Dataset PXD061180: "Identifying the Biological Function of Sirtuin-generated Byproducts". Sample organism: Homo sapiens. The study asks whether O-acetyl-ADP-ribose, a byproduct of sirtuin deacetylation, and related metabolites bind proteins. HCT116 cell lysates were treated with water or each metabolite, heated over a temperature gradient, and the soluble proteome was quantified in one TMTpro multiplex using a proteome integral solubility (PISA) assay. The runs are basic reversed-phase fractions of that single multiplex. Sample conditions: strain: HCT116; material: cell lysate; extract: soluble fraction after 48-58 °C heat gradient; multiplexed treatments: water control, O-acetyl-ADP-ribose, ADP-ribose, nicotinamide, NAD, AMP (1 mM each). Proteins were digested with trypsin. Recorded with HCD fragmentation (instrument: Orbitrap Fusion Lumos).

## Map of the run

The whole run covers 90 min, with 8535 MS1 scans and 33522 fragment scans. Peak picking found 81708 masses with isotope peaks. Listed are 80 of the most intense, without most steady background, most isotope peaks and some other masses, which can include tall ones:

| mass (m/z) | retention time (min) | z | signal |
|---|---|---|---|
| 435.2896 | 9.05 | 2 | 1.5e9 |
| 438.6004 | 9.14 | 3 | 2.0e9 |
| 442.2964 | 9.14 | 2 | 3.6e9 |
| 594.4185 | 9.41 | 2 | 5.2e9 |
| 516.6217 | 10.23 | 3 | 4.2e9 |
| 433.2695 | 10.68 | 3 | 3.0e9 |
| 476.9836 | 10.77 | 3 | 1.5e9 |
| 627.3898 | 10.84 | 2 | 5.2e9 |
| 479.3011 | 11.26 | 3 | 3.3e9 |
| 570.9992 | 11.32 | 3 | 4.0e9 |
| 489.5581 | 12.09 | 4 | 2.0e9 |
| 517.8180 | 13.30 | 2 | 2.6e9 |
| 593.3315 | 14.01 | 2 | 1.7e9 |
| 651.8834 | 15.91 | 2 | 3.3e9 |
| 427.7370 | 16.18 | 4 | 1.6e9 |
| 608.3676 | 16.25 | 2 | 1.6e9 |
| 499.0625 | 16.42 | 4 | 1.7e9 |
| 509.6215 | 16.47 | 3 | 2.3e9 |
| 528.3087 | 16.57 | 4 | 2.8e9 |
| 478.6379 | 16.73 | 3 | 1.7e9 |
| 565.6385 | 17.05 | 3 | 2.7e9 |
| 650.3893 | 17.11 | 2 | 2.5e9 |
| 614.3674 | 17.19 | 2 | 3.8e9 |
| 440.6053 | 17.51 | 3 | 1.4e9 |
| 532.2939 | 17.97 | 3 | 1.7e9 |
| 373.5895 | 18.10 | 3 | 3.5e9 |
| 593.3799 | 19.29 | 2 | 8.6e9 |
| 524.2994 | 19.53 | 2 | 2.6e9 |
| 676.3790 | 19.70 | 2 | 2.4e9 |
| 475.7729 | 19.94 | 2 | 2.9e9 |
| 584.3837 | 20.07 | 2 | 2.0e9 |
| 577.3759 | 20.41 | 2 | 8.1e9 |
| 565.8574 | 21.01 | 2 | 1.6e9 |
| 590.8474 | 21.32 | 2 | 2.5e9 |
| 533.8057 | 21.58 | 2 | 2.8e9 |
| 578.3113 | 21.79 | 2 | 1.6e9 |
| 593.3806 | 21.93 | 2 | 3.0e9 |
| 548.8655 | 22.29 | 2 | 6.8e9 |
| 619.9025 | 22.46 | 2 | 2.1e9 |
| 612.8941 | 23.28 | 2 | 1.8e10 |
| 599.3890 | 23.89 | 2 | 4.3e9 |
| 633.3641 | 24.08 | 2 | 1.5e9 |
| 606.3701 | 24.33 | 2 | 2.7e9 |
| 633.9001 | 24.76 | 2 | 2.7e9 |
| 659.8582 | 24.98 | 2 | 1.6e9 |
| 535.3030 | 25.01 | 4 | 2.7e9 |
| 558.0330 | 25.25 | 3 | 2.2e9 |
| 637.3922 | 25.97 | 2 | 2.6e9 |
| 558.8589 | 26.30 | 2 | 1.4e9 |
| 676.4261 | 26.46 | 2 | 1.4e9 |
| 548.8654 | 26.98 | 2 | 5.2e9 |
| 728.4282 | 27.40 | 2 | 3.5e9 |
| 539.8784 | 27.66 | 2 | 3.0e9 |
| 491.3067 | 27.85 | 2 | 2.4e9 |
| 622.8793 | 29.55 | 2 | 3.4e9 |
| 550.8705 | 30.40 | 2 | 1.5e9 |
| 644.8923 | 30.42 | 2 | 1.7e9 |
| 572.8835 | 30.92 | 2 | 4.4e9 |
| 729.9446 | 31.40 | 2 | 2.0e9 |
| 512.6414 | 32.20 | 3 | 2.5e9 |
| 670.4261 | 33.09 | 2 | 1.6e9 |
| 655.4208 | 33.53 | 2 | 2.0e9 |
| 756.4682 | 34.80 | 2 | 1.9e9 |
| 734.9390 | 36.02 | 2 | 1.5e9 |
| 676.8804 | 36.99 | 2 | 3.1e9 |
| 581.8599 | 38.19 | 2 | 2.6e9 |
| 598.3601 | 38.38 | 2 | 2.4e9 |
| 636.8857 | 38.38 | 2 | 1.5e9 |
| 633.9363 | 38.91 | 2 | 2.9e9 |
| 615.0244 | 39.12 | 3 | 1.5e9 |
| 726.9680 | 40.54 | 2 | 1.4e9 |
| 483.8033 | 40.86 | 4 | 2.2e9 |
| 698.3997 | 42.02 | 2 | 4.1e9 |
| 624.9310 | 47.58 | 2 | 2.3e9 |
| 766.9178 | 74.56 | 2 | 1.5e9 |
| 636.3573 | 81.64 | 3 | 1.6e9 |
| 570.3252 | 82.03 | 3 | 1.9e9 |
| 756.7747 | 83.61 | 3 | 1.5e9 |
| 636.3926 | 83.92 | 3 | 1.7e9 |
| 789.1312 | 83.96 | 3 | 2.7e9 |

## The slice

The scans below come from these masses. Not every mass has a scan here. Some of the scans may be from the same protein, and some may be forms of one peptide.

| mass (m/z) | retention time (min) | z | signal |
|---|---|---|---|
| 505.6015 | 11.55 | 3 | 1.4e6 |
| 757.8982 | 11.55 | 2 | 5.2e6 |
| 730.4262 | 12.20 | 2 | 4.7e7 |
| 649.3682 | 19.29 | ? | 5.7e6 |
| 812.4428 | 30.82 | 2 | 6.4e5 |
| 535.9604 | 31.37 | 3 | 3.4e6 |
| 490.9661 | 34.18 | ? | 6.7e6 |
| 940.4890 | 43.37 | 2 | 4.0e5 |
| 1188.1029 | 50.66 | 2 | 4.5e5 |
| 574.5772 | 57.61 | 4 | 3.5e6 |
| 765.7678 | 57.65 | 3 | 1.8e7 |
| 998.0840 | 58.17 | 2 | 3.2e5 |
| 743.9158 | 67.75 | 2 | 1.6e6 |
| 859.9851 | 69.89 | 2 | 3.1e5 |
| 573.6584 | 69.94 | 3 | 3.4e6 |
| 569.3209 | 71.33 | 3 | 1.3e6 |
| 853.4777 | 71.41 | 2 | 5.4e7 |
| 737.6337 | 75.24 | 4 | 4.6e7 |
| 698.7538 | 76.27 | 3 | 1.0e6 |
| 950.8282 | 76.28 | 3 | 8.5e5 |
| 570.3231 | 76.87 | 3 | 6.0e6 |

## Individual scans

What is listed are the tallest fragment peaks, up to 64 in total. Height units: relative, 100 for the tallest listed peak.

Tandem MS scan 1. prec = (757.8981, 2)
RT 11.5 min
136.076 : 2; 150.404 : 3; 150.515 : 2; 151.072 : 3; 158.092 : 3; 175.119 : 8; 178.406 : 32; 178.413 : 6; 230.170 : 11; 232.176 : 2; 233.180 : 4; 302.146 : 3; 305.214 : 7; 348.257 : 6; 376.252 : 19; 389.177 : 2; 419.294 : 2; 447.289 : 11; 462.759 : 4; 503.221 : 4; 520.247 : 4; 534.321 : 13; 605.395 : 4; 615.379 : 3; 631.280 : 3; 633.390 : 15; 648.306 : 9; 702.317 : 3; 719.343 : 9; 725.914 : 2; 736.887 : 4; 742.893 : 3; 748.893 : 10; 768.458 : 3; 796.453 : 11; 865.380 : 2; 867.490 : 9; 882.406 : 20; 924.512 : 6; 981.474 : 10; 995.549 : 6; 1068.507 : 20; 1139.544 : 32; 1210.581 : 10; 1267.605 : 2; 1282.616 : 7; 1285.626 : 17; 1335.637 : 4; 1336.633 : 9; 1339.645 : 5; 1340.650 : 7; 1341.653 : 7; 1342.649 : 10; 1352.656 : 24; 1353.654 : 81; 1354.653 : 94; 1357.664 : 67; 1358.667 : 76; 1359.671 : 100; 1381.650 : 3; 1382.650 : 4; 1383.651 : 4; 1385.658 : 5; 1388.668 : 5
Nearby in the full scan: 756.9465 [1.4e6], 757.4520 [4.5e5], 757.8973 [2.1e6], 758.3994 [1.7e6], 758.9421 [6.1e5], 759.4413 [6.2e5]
Peak assignments:
y13: 1139.544
y10: 882.406
y12: 1068.507
b1: 376.252
b4: 633.390
b3: 534.321
b2: 447.289
b5: 796.453
prec-H2O(2+): 748.893
y11: 981.474
b6: 867.490
y8: 648.306
y9: 719.343
y1: 175.119
whole tag: 305.214
b7: 924.512
a1: 348.257
b8: 995.549
y6-NH3: 503.221
y6: 520.247
a4: 605.395
b4-H2O: 615.379
y8-NH3: 631.280
y3-NH3: 302.146
y1-NH3: 158.092
y9-NH3: 702.317
a5: 768.458
immonium Y: 136.076
a2: 419.294
y4-NH3: 389.177
y10-NH3: 865.380
Possible sequences:
1) [+304.2071]-AASVYAGAGGSGSR 99%

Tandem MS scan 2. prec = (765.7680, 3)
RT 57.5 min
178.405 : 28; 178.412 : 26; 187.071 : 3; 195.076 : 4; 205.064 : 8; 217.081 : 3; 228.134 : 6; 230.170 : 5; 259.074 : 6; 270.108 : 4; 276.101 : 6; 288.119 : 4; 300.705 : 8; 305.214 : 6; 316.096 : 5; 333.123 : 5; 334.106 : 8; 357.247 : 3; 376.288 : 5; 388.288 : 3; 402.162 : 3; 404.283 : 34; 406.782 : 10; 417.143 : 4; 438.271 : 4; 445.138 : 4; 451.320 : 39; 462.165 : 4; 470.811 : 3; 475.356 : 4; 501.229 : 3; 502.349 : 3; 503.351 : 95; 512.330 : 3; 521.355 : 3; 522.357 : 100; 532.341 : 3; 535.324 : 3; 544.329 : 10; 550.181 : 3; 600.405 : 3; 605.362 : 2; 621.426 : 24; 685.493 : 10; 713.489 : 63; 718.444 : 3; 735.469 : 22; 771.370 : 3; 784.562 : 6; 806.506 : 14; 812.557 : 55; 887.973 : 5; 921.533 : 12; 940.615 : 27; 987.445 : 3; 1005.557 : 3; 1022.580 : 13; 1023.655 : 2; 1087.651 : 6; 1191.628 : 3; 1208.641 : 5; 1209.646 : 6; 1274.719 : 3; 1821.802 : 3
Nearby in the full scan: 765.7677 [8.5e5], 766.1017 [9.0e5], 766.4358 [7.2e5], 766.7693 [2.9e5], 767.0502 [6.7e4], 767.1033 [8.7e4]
Peak assignments:
y2: 522.357
b2: 503.351
b4: 713.489
b5: 812.557
y1: 451.320
b1: 404.283
b6: 940.615
y3: 621.426
y4: 735.469
y5: 806.506
y7: 1022.580
y6: 921.533
a4: 685.493
int M[+15.9949]GE: 334.106
int M[+15.9949]G: 205.064
whole tag: 305.214
int QM[+15.9949]: 276.101
b7: 1087.651
int VQ: 228.134
a5: 784.562
y9+i: 1209.646
y14-H2O(2+): 887.973
int QM[+15.9949]G: 333.123
a1: 376.288
int M[+15.9949]GE-H2O: 316.096
y9: 1208.641
int GET: 288.119
int PLVQ: 438.271
int QM[+15.9949]GE: 462.165
int GET-H2O: 270.108
a2: 475.356
int GE: 187.071
int TDAN: 402.162
y7-NH3: 1005.557
y4-NH3: 718.444
int TD: 217.081
b3: 600.405
y9-NH3: 1191.628
b7-CH4SO: 1023.655
Possible sequences:
1) [+304.2071]-VVPLVQM[+15.9949]GETDANVAK[+304.2071] 99%

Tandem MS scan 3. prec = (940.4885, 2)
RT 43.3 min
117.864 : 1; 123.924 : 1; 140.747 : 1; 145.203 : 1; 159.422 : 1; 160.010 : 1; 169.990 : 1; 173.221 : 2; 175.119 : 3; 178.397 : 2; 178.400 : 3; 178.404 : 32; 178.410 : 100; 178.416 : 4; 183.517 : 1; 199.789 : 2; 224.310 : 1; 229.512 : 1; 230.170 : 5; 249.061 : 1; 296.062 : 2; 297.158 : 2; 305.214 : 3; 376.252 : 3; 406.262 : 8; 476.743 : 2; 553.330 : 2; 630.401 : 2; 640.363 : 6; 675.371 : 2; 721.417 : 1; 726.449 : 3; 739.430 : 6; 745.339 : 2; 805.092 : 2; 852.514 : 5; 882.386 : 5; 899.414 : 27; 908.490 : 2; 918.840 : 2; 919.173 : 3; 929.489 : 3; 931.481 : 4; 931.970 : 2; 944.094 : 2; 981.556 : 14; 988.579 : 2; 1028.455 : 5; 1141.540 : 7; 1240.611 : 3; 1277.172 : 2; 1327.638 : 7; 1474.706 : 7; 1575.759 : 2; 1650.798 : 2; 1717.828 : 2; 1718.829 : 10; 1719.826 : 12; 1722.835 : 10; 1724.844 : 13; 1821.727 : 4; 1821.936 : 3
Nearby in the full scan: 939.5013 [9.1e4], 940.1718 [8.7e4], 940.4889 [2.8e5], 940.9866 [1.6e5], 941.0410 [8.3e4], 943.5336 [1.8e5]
Peak assignments:
y10: 899.414
b6: 981.556
b1: 406.262
y14: 1327.638
y15: 1474.706
y12: 1141.540
b4: 739.430
b3: 640.363
y10-NH3: 882.386
b5: 852.514
y11: 1028.455
prec-H2O(2+): 931.481
whole tag: 305.214
y1: 175.119
y13: 1240.611
b2: 553.330
prec-NH3(2+): 931.970
y8: 745.339
b4-H2O: 721.417
Possible sequences:
1) [+304.2071]-TFSVLEPGGPGGC[+57.0215]AAR 99%

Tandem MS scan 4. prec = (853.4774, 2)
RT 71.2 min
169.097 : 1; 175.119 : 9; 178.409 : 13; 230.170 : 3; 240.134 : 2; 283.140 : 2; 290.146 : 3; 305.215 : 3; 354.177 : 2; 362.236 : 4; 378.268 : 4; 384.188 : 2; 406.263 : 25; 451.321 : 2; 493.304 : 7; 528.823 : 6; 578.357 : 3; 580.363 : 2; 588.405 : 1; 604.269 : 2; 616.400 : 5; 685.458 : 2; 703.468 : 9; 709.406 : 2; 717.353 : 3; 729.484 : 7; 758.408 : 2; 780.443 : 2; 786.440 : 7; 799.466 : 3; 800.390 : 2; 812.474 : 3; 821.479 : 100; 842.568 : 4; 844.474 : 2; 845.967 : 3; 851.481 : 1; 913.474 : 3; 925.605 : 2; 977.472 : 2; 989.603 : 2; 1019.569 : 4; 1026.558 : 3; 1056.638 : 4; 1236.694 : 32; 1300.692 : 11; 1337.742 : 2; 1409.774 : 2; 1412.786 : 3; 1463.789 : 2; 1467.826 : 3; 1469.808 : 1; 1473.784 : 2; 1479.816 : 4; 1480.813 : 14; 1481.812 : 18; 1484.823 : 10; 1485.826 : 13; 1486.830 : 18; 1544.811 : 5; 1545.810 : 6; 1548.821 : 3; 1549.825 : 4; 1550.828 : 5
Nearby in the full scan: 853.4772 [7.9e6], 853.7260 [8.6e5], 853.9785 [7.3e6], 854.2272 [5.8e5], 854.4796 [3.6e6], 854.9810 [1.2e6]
Peak assignments:
prec-CH4SO(2+): 821.479
y11-CH4SO: 1236.694
b1: 406.263
y11: 1300.692
y1: 175.119
b4: 729.484
b3: 616.400
b5: 842.568
a1: 378.268
y2: 290.146
y8-CH4SO: 913.474
y6: 717.353
whole tag: 305.215
y9-CH4SO: 1026.558
prec-H2O(2+): 844.474
y7-CH4SO: 800.390
y5: 604.269
b6-CH4SO: 925.605
b6: 989.603
y8: 977.472
a3: 588.405
Possible sequences:
1) [+304.2071]-TPLLLM[+15.9949]LGQEDR 99%

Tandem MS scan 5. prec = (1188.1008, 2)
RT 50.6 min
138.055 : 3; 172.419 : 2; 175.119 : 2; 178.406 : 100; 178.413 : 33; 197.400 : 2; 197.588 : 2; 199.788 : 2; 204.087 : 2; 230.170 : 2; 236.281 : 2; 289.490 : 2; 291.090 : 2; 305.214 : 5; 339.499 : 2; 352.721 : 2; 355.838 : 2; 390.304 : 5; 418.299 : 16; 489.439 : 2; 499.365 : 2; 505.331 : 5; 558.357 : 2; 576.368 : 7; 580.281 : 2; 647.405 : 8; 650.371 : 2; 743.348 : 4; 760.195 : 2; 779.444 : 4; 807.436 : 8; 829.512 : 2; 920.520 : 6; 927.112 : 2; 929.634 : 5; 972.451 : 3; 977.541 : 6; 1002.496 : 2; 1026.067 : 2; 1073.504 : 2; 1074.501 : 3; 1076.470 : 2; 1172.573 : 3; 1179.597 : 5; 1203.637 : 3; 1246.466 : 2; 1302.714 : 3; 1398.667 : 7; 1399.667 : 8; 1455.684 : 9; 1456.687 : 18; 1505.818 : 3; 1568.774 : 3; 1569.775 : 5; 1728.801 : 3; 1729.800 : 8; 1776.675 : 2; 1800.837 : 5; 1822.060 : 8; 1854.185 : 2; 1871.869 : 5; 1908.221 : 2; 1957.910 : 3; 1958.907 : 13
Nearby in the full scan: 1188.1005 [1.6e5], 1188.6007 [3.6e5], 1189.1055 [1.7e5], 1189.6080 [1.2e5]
Peak assignments:
b1: 418.299
y13: 1455.684
b5: 807.436
b4: 647.405
y12+i: 1399.667
b3: 576.368
y12: 1398.667
b6: 920.520
b7: 977.541
a1: 390.304
y14+i: 1569.775
b2: 505.331
whole tag: 305.214
prec-NH3(2+): 1179.597
y6: 743.348
a5: 779.444
y15: 1728.801
y10: 1172.573
b9: 1203.637
y14: 1568.774
b10: 1302.714
y8: 972.451
y18: 1957.910
b3-H2O: 558.357
y5: 580.281
y9: 1073.504
y1: 175.119
Possible sequences:
1) [+304.2071]-LSAAC[+57.0215]LGPEVTTQYGGQYR 99%

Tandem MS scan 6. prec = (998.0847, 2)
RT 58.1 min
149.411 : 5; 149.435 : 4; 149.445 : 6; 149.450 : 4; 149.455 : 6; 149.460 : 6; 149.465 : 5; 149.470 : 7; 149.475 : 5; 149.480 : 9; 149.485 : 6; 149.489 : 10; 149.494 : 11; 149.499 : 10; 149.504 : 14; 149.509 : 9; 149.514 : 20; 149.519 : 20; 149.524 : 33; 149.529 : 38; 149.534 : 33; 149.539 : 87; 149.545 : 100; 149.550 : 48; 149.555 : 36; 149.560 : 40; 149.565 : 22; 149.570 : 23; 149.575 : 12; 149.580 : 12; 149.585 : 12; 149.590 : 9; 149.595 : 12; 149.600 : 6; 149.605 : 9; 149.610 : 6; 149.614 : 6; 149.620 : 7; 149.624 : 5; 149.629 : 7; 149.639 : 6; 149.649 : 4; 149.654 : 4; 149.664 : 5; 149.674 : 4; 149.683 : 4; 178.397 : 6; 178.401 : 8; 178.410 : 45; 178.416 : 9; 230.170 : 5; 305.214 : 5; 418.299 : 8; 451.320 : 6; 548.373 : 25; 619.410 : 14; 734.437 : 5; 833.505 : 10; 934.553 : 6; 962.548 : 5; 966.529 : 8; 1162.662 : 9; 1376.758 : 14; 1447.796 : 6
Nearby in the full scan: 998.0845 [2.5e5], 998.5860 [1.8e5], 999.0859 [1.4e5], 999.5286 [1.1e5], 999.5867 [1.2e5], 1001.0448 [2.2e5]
Peak assignments:
y2: 548.373
b11: 1376.758
y3: 619.410
b6: 833.505
b9: 1162.662
b1: 418.299
b12: 1447.796
y1: 451.320
b7: 934.553
whole tag: 305.214
y4: 734.437
y6: 962.548
Possible sequences:
1) [+304.2071]-IASSGLTVEVDAPK[+304.2071] 90%

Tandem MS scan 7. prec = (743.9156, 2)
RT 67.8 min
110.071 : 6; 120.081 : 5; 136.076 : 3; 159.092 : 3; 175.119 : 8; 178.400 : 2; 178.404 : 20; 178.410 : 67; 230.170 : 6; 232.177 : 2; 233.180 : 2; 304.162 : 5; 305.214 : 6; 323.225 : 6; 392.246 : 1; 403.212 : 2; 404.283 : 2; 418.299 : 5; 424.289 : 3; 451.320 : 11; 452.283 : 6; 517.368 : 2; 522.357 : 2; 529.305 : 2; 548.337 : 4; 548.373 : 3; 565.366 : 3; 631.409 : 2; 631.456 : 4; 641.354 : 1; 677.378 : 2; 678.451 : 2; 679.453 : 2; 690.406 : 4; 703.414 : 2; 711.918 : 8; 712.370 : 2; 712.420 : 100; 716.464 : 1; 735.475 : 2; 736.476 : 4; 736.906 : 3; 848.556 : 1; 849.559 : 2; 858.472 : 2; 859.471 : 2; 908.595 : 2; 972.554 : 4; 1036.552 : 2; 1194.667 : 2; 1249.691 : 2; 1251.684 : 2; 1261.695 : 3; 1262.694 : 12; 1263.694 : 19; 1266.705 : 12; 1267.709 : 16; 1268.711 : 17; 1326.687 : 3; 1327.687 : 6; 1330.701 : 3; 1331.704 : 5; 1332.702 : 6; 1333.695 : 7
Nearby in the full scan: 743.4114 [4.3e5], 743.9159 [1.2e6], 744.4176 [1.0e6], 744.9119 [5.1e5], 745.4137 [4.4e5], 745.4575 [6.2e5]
Peak assignments:
prec-CH4SO(2+): 711.918
y1: 175.119
whole tag: 305.214
b1: 452.283
immonium F: 120.081
y2: 304.162
a1: 424.289
b2: 565.366
b4: 735.475
b3: 678.451
y8-CH4SO: 858.472
b5: 848.556
Possible sequences:
1) [+304.2071]-FLLGISM[+15.9949]TER 90%

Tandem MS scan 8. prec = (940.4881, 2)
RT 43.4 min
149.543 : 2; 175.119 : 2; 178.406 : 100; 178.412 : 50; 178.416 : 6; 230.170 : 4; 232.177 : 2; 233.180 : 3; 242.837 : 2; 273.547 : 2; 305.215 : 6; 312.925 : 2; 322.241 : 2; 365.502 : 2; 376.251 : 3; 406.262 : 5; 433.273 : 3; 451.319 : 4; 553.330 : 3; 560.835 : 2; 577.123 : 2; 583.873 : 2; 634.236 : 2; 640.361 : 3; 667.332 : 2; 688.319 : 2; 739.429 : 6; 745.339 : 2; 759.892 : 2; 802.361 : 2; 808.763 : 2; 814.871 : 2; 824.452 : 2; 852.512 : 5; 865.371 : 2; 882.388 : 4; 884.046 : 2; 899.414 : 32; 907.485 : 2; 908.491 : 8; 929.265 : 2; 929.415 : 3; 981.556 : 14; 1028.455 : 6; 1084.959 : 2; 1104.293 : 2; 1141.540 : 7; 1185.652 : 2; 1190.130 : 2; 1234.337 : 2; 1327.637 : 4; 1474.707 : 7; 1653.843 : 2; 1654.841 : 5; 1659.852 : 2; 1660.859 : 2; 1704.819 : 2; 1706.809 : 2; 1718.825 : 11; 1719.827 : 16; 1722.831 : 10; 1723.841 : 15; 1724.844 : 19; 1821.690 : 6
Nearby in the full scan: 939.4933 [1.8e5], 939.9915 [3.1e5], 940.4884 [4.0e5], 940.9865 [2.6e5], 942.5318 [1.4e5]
Same precursor as scan 3 and at about the same time. Recurring here: scan 3's b6, y1, y8, y10, y11, y12, y14 and y15.
Peak assignments:
y10: 899.414
b6: 981.556
y15: 1474.707
y12: 1141.540
y11: 1028.455
b4: 739.429
whole tag: 305.215
b5: 852.512
b1: 406.262
y14: 1327.637
y10-NH3: 882.388
b3: 640.361
b2: 553.330
y1: 175.119
y7: 688.319
y8: 745.339
y9: 802.361
Possible sequences:
1) [+304.2071]-TFSVLEPGGPGGC[+57.0215]AAR 99%

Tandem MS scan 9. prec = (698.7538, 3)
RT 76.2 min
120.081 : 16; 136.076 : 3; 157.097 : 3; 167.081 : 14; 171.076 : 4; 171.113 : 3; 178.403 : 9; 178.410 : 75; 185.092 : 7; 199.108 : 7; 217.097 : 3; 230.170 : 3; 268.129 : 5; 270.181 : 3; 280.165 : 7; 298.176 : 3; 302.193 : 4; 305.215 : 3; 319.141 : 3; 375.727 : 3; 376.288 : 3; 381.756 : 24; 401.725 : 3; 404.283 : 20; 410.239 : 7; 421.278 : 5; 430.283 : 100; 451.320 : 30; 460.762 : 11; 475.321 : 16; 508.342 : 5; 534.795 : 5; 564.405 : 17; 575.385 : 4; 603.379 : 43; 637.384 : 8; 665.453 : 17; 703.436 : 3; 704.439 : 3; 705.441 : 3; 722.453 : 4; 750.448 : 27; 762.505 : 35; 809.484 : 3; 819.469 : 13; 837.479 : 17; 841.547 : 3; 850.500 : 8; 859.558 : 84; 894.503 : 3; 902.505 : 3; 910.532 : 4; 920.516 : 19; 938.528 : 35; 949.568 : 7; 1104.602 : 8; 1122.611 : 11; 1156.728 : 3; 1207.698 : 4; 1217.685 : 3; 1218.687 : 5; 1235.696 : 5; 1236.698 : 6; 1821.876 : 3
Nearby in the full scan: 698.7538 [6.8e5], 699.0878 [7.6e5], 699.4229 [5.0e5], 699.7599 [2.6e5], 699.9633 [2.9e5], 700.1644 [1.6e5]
Peak assignments:
y5(2+): 430.283
y5: 859.558
b3: 603.379
b6: 938.528
y4: 762.505
y1: 451.320
b4: 750.448
y4(2+): 381.756
b1: 404.283
b6-H2O: 920.516
b5: 837.479
y3: 665.453
y2: 564.405
immonium F: 120.081
b2: 475.321
int PS-H2O: 167.081
b5-H2O: 819.469
b8: 1122.611
b8-H2O: 1104.602
int PSL-H2O: 280.165
int PS: 185.092
int TP: 199.108
b9+i: 1236.698
b9: 1235.696
y5-H2O(2+): 421.278
a6: 910.532
a4: 722.453
a3: 575.385
a9: 1207.698
int TP-CO: 171.113
a1: 376.288
whole tag: 305.215
y5-H2O: 841.547
b9-H2O: 1217.685
a5: 809.484
int PS-CO: 157.097
int PSL: 298.176
y8: 1156.728
Possible sequences:
1) [+304.2071]-VAQFSTPSLPPTLK[+304.2071] 99%

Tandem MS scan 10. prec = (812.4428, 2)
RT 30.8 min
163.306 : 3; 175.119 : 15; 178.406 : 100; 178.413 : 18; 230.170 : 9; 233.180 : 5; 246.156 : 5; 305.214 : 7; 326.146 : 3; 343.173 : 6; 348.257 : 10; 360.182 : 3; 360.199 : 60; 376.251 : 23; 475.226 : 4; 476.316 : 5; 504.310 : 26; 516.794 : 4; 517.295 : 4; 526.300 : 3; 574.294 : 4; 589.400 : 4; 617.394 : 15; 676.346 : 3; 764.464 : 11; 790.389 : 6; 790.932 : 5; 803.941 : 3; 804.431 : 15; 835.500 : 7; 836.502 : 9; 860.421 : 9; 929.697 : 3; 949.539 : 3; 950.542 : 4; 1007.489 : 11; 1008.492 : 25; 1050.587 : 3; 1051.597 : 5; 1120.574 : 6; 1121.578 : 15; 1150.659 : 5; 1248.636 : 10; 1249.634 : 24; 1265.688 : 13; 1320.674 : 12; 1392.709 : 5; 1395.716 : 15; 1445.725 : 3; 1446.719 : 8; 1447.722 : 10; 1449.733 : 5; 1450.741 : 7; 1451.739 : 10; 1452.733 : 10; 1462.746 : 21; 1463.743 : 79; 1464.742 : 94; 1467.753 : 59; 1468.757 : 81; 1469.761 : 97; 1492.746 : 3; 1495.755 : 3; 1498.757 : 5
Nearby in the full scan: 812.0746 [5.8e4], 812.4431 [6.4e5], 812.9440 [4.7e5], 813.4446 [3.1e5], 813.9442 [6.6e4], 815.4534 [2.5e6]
Peak assignments:
y3: 360.199
b2: 504.310
b1: 376.251
y1: 175.119
b3: 617.394
b4: 764.464
y9: 1007.489
y11: 1248.636
a1: 348.257
y8: 860.421
b5: 835.500
whole tag: 305.214
y10: 1120.574
y3-NH3: 343.173
y2: 246.156
a2: 476.316
y4: 475.226
a3: 589.400
y5: 574.294
b7: 1050.587
b6: 949.539
Possible sequences:
1) [+304.2071]-AQIFANTVDNAR 99%

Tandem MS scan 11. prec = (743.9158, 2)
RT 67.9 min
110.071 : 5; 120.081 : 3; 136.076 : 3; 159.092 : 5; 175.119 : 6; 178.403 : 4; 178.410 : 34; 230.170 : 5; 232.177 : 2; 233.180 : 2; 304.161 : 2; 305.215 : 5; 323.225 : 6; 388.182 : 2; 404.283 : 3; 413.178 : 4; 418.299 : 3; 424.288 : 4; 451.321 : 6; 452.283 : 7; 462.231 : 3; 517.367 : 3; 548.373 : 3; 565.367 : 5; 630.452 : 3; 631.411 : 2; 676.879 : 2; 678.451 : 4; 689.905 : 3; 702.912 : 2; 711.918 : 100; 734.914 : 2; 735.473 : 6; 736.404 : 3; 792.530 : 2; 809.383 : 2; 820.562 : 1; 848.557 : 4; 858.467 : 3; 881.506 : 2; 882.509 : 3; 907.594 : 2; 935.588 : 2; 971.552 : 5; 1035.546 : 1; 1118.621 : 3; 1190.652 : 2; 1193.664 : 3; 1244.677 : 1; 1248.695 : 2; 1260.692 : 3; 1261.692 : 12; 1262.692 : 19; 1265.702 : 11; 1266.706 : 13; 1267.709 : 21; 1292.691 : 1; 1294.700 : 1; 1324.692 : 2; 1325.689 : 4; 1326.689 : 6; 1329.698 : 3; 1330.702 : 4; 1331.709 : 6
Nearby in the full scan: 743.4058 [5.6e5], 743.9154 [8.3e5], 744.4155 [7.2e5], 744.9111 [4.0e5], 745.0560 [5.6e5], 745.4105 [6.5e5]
The same precursor as scan 7 and at about the same time. The peaks in common include that scan's b1, b2, b3, b4, b5, y1 and y2.
Peak assignments:
prec-CH4SO(2+): 711.918
b1: 452.283
y1: 175.119
b4: 735.473
b2: 565.367
whole tag: 305.215
y9-CH4SO: 971.552
b3: 678.451
b5: 848.557
a1: 424.288
immonium F: 120.081
y8-CH4SO: 858.467
b6: 935.588
y3-NH3: 388.182
y7: 809.383
a6: 907.594
y2: 304.161
prec-H2O(2+): 734.914
b9-H2O: 1294.700
y9: 1035.546
a5: 820.562
Possible sequences:
1) [+304.2071]-FLLGISM[+15.9949]TER 90%

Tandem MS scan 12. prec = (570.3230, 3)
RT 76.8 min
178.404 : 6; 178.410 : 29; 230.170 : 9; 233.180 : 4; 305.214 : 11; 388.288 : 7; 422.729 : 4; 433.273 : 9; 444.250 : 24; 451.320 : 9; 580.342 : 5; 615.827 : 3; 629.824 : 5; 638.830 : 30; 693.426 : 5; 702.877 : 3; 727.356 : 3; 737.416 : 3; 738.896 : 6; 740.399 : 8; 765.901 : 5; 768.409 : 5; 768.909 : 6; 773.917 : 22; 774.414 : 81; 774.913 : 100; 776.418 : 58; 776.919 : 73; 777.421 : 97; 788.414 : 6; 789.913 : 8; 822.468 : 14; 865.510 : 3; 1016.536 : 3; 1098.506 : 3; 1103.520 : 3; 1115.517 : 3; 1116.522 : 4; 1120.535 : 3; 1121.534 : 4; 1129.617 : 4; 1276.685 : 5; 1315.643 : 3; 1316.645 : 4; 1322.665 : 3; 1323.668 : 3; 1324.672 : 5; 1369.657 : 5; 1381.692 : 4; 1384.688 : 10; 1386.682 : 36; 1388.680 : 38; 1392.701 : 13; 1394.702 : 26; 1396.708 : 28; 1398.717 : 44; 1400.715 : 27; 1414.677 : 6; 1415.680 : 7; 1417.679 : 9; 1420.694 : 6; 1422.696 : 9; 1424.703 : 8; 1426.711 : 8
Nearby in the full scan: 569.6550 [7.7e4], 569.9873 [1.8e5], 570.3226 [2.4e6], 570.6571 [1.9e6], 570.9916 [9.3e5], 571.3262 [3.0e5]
Peak assignments:
y4(2+): 444.250
b4: 822.468
whole tag: 305.214
y1: 451.320
b1: 433.273
b2: 580.342
y7: 1276.685
b3: 693.426
y6: 1129.617
y5: 1016.536
Possible sequences:
1) [+304.2071]-QFLEVWEK[+304.2071], carrying a sodium ion in place of a proton (+21.982 Da) at an undetermined site 40%

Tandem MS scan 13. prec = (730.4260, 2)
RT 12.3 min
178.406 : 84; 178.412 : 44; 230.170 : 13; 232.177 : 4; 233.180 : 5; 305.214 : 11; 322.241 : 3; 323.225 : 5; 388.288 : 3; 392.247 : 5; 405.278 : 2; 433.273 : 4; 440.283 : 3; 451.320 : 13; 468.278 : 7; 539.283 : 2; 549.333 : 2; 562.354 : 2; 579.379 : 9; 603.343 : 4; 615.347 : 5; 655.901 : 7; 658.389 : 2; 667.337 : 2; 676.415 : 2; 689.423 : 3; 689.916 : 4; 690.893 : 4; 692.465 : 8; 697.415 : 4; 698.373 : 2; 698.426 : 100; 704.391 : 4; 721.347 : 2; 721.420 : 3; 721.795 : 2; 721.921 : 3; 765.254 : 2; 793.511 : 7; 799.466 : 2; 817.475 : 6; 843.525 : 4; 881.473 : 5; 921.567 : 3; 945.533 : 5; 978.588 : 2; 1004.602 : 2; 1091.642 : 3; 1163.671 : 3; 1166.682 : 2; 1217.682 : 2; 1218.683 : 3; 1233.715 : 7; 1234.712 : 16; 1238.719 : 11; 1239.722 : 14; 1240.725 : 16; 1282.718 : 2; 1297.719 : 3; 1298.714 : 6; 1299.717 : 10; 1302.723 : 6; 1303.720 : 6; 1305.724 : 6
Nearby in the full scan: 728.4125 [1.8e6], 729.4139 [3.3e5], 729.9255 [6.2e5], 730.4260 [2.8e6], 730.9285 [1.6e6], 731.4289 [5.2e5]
Peak assignments:
prec-CH4SO(2+): 698.426
y1: 451.320
whole tag: 305.214
y2: 579.379
y3: 692.465
y4: 793.511
b5-CH4SO: 817.475
b1: 392.247
b6-CH4SO: 945.533
b5: 881.473
b3-CH4SO: 603.343
b4-CH4SO: 704.391
y5: 921.567
prec-H2O(2+)+i: 721.921
prec-H2O(2+): 721.420
b2: 539.283
y6-CH4SO: 1004.602
b3: 667.337
y2-NH3: 562.354
Possible sequences:
1) [+304.2071]-SM[+15.9949]QTIQK[+304.2071] 90%

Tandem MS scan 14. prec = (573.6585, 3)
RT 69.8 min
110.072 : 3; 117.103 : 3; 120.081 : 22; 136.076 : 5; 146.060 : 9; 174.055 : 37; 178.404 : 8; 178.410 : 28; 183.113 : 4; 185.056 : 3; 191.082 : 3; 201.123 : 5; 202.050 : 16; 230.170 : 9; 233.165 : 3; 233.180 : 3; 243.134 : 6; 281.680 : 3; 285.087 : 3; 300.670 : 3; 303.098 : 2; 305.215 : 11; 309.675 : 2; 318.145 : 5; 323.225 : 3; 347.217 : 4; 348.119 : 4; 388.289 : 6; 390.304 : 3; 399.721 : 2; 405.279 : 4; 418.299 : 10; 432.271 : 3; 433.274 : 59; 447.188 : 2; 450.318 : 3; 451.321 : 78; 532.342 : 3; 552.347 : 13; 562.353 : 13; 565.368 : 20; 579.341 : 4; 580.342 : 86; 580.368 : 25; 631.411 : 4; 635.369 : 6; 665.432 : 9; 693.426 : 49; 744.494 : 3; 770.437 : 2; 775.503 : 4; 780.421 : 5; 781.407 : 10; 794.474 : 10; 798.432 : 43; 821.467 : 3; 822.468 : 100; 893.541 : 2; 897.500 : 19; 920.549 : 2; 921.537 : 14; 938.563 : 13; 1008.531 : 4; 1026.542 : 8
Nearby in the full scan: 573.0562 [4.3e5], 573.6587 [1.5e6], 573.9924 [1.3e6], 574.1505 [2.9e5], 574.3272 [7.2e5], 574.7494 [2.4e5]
Peak assignments:
b4: 822.468
b2: 580.342
y1: 451.321
b1: 433.274
b3: 693.426
y3: 798.432
y2: 580.368
immonium F: 120.081
y4: 897.500
b5: 921.537
a2: 552.347
y2-H2O: 562.353
whole tag: 305.215
a4: 794.474
y3-NH3: 781.407
a3: 665.432
y5: 1026.542
int LE: 243.134
y3-H2O: 780.421
int VW[+31.9898]: 318.145
y5-H2O: 1008.531
int W[+31.9898]E: 348.119
a1: 405.279
y2-H2O(2+): 281.680
int EVW[+31.9898]: 447.188
a5: 893.541
y3(2+): 399.721
Possible sequences:
1) [+304.2071]-QFLEVW[+31.9898]EK[+304.2071] 90%

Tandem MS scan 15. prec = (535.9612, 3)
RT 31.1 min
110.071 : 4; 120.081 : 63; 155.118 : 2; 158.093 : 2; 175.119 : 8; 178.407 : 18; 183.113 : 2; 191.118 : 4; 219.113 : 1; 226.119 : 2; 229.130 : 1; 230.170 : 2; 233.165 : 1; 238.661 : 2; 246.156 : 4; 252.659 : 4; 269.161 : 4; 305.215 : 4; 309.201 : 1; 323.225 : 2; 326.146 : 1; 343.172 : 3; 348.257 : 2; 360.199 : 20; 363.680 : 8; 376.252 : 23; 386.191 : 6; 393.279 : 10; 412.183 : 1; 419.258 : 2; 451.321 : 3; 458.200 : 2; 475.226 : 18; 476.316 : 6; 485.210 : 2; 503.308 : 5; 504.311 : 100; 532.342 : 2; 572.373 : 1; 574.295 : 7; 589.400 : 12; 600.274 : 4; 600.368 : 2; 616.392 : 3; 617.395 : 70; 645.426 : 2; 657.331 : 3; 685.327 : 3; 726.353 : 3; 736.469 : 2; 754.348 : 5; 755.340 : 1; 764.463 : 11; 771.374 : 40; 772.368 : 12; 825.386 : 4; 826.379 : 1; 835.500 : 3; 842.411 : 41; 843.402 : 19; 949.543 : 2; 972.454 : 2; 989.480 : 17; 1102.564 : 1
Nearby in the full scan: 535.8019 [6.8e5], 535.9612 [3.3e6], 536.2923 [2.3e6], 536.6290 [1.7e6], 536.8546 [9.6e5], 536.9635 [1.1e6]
Compared with scan 10, the neutral mass is about 18.01 Da lighter. Shared peaks include that scan's b4, b5, b6, y1, y2, y3, y4 and y5. Shifted by that mass: scan 10's y8 to 842.411, y9 to 989.480, y10 to 1102.564.
Peak assignments:
b2: 504.311
b3: 617.395
immonium F: 120.081
y8: 842.411
y7: 771.374
b1: 376.252
y3: 360.199
y4: 475.226
y9: 989.480
a3: 589.400
b4: 764.463
y1: 175.119
y5: 574.295
a2: 476.316
y7(2+): 386.191
y7-NH3: 754.348
y8-NH3: 825.386
y2: 246.156
whole tag: 305.215
int FA-CO: 191.118
y3-NH3: 343.172
b5: 835.500
y6: 657.331
a4: 736.469
int T[-18.0106]V: 183.113
b3-NH3: 600.368
b6: 949.543
y4-NH3: 458.200
a1: 348.257
y9-NH3: 972.454
int T[-18.0106]V-CO: 155.118
y1-NH3: 158.093
y2-NH3: 229.130
int NT[-18.0106]VD: 412.183
y10: 1102.564
int FA: 219.113
Possible sequences:
1) [+304.2071]-AQIFANT[-18.0106]VDNAR 90%

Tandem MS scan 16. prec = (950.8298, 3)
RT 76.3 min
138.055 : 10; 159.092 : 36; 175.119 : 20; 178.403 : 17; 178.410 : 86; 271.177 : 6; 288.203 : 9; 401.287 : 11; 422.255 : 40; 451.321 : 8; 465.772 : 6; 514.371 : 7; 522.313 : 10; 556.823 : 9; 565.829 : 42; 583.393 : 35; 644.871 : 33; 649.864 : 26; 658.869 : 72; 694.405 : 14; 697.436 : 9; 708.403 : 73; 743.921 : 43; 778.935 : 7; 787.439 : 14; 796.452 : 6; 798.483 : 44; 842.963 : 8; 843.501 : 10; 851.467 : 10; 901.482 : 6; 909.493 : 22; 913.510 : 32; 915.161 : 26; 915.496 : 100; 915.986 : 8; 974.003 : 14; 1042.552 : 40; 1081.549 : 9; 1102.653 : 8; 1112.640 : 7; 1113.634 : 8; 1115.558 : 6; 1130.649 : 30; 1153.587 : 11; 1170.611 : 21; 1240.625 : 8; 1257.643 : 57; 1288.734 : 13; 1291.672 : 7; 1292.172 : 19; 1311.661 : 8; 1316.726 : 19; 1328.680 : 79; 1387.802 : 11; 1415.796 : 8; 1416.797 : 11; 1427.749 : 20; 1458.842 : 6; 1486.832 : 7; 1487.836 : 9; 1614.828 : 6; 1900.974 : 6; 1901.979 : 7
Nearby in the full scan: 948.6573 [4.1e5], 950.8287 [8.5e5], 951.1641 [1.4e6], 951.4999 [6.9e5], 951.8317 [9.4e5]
Peak assignments: -
Possible sequences: no confident match

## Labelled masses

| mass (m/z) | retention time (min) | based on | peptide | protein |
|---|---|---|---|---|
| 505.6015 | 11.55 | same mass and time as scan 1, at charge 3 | [+304.2071]-AASVYAGAGGSGSR | KRT18 (or a close relative) |
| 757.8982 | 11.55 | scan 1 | [+304.2071]-AASVYAGAGGSGSR | KRT18 (or a close relative) |
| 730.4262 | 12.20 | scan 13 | [+304.2071]-SM[+15.9949]QTIQK[+304.2071] | KRT18 (or a close relative) |
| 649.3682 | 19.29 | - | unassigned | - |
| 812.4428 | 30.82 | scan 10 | [+304.2071]-AQIFANTVDNAR | KRT18 (or a close relative) |
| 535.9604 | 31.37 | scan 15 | [+304.2071]-AQIFANT[-18.0106]VDNAR | KRT18 (or a close relative) |
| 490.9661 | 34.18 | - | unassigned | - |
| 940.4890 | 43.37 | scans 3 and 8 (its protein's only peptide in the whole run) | [+304.2071]-TFSVLEPGGPGGC[+57.0215]AAR | NAGPA (rests on one peptide) |
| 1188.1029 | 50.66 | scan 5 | [+304.2071]-LSAAC[+57.0215]LGPEVTTQYGGQYR | APEH |
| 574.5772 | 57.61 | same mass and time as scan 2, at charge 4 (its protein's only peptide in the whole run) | [+304.2071]-VVPLVQM[+15.9949]GETDANVAK[+304.2071] | MMAB (rests on one peptide) |
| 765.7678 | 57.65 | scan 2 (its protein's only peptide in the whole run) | [+304.2071]-VVPLVQM[+15.9949]GETDANVAK[+304.2071] | MMAB (rests on one peptide) |
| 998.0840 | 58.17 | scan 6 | [+304.2071]-IASSGLTVEVDAPK[+304.2071] | KRT18 (or a close relative) |
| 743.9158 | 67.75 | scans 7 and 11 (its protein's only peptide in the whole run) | [+304.2071]-FLLGISM[+15.9949]TER | METTL15 (rests on one peptide) |
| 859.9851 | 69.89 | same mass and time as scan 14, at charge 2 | [+304.2071]-QFLEVW[+31.9898]EK[+304.2071] | APEH |
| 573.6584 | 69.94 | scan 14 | [+304.2071]-QFLEVW[+31.9898]EK[+304.2071] | APEH |
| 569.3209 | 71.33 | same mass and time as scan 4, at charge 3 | [+304.2071]-TPLLLM[+15.9949]LGQEDR | APEH |
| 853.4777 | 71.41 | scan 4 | [+304.2071]-TPLLLM[+15.9949]LGQEDR | APEH |
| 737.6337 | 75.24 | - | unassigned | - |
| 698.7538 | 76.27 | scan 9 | [+304.2071]-VAQFSTPSLPPTLK[+304.2071] | APEH |
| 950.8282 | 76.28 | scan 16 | unassigned | - |
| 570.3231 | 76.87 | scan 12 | [+304.2071]-QFLEVWEK[+304.2071], carrying a sodium ion in place of a proton (+21.982 Da) at an undetermined site (only a guess) | APEH, if the peptide is right |

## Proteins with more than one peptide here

- Scans 1, 6, 10, 13 and 15: 4 peptides of Keratin, type I cytoskeletal 18 (KRT18, P05783). These scans cover residues 32-45, 138-149, 228-241 and 401-407 of its 430 residues.
- Scans 4, 5, 9 and 14: 4 peptides of Acylamino-acid-releasing enzyme (APEH, P13798). These scans cover residues 26-44, 119-126, 421-434 and 665-676 of its 732 residues. Scan 12 may belong here too.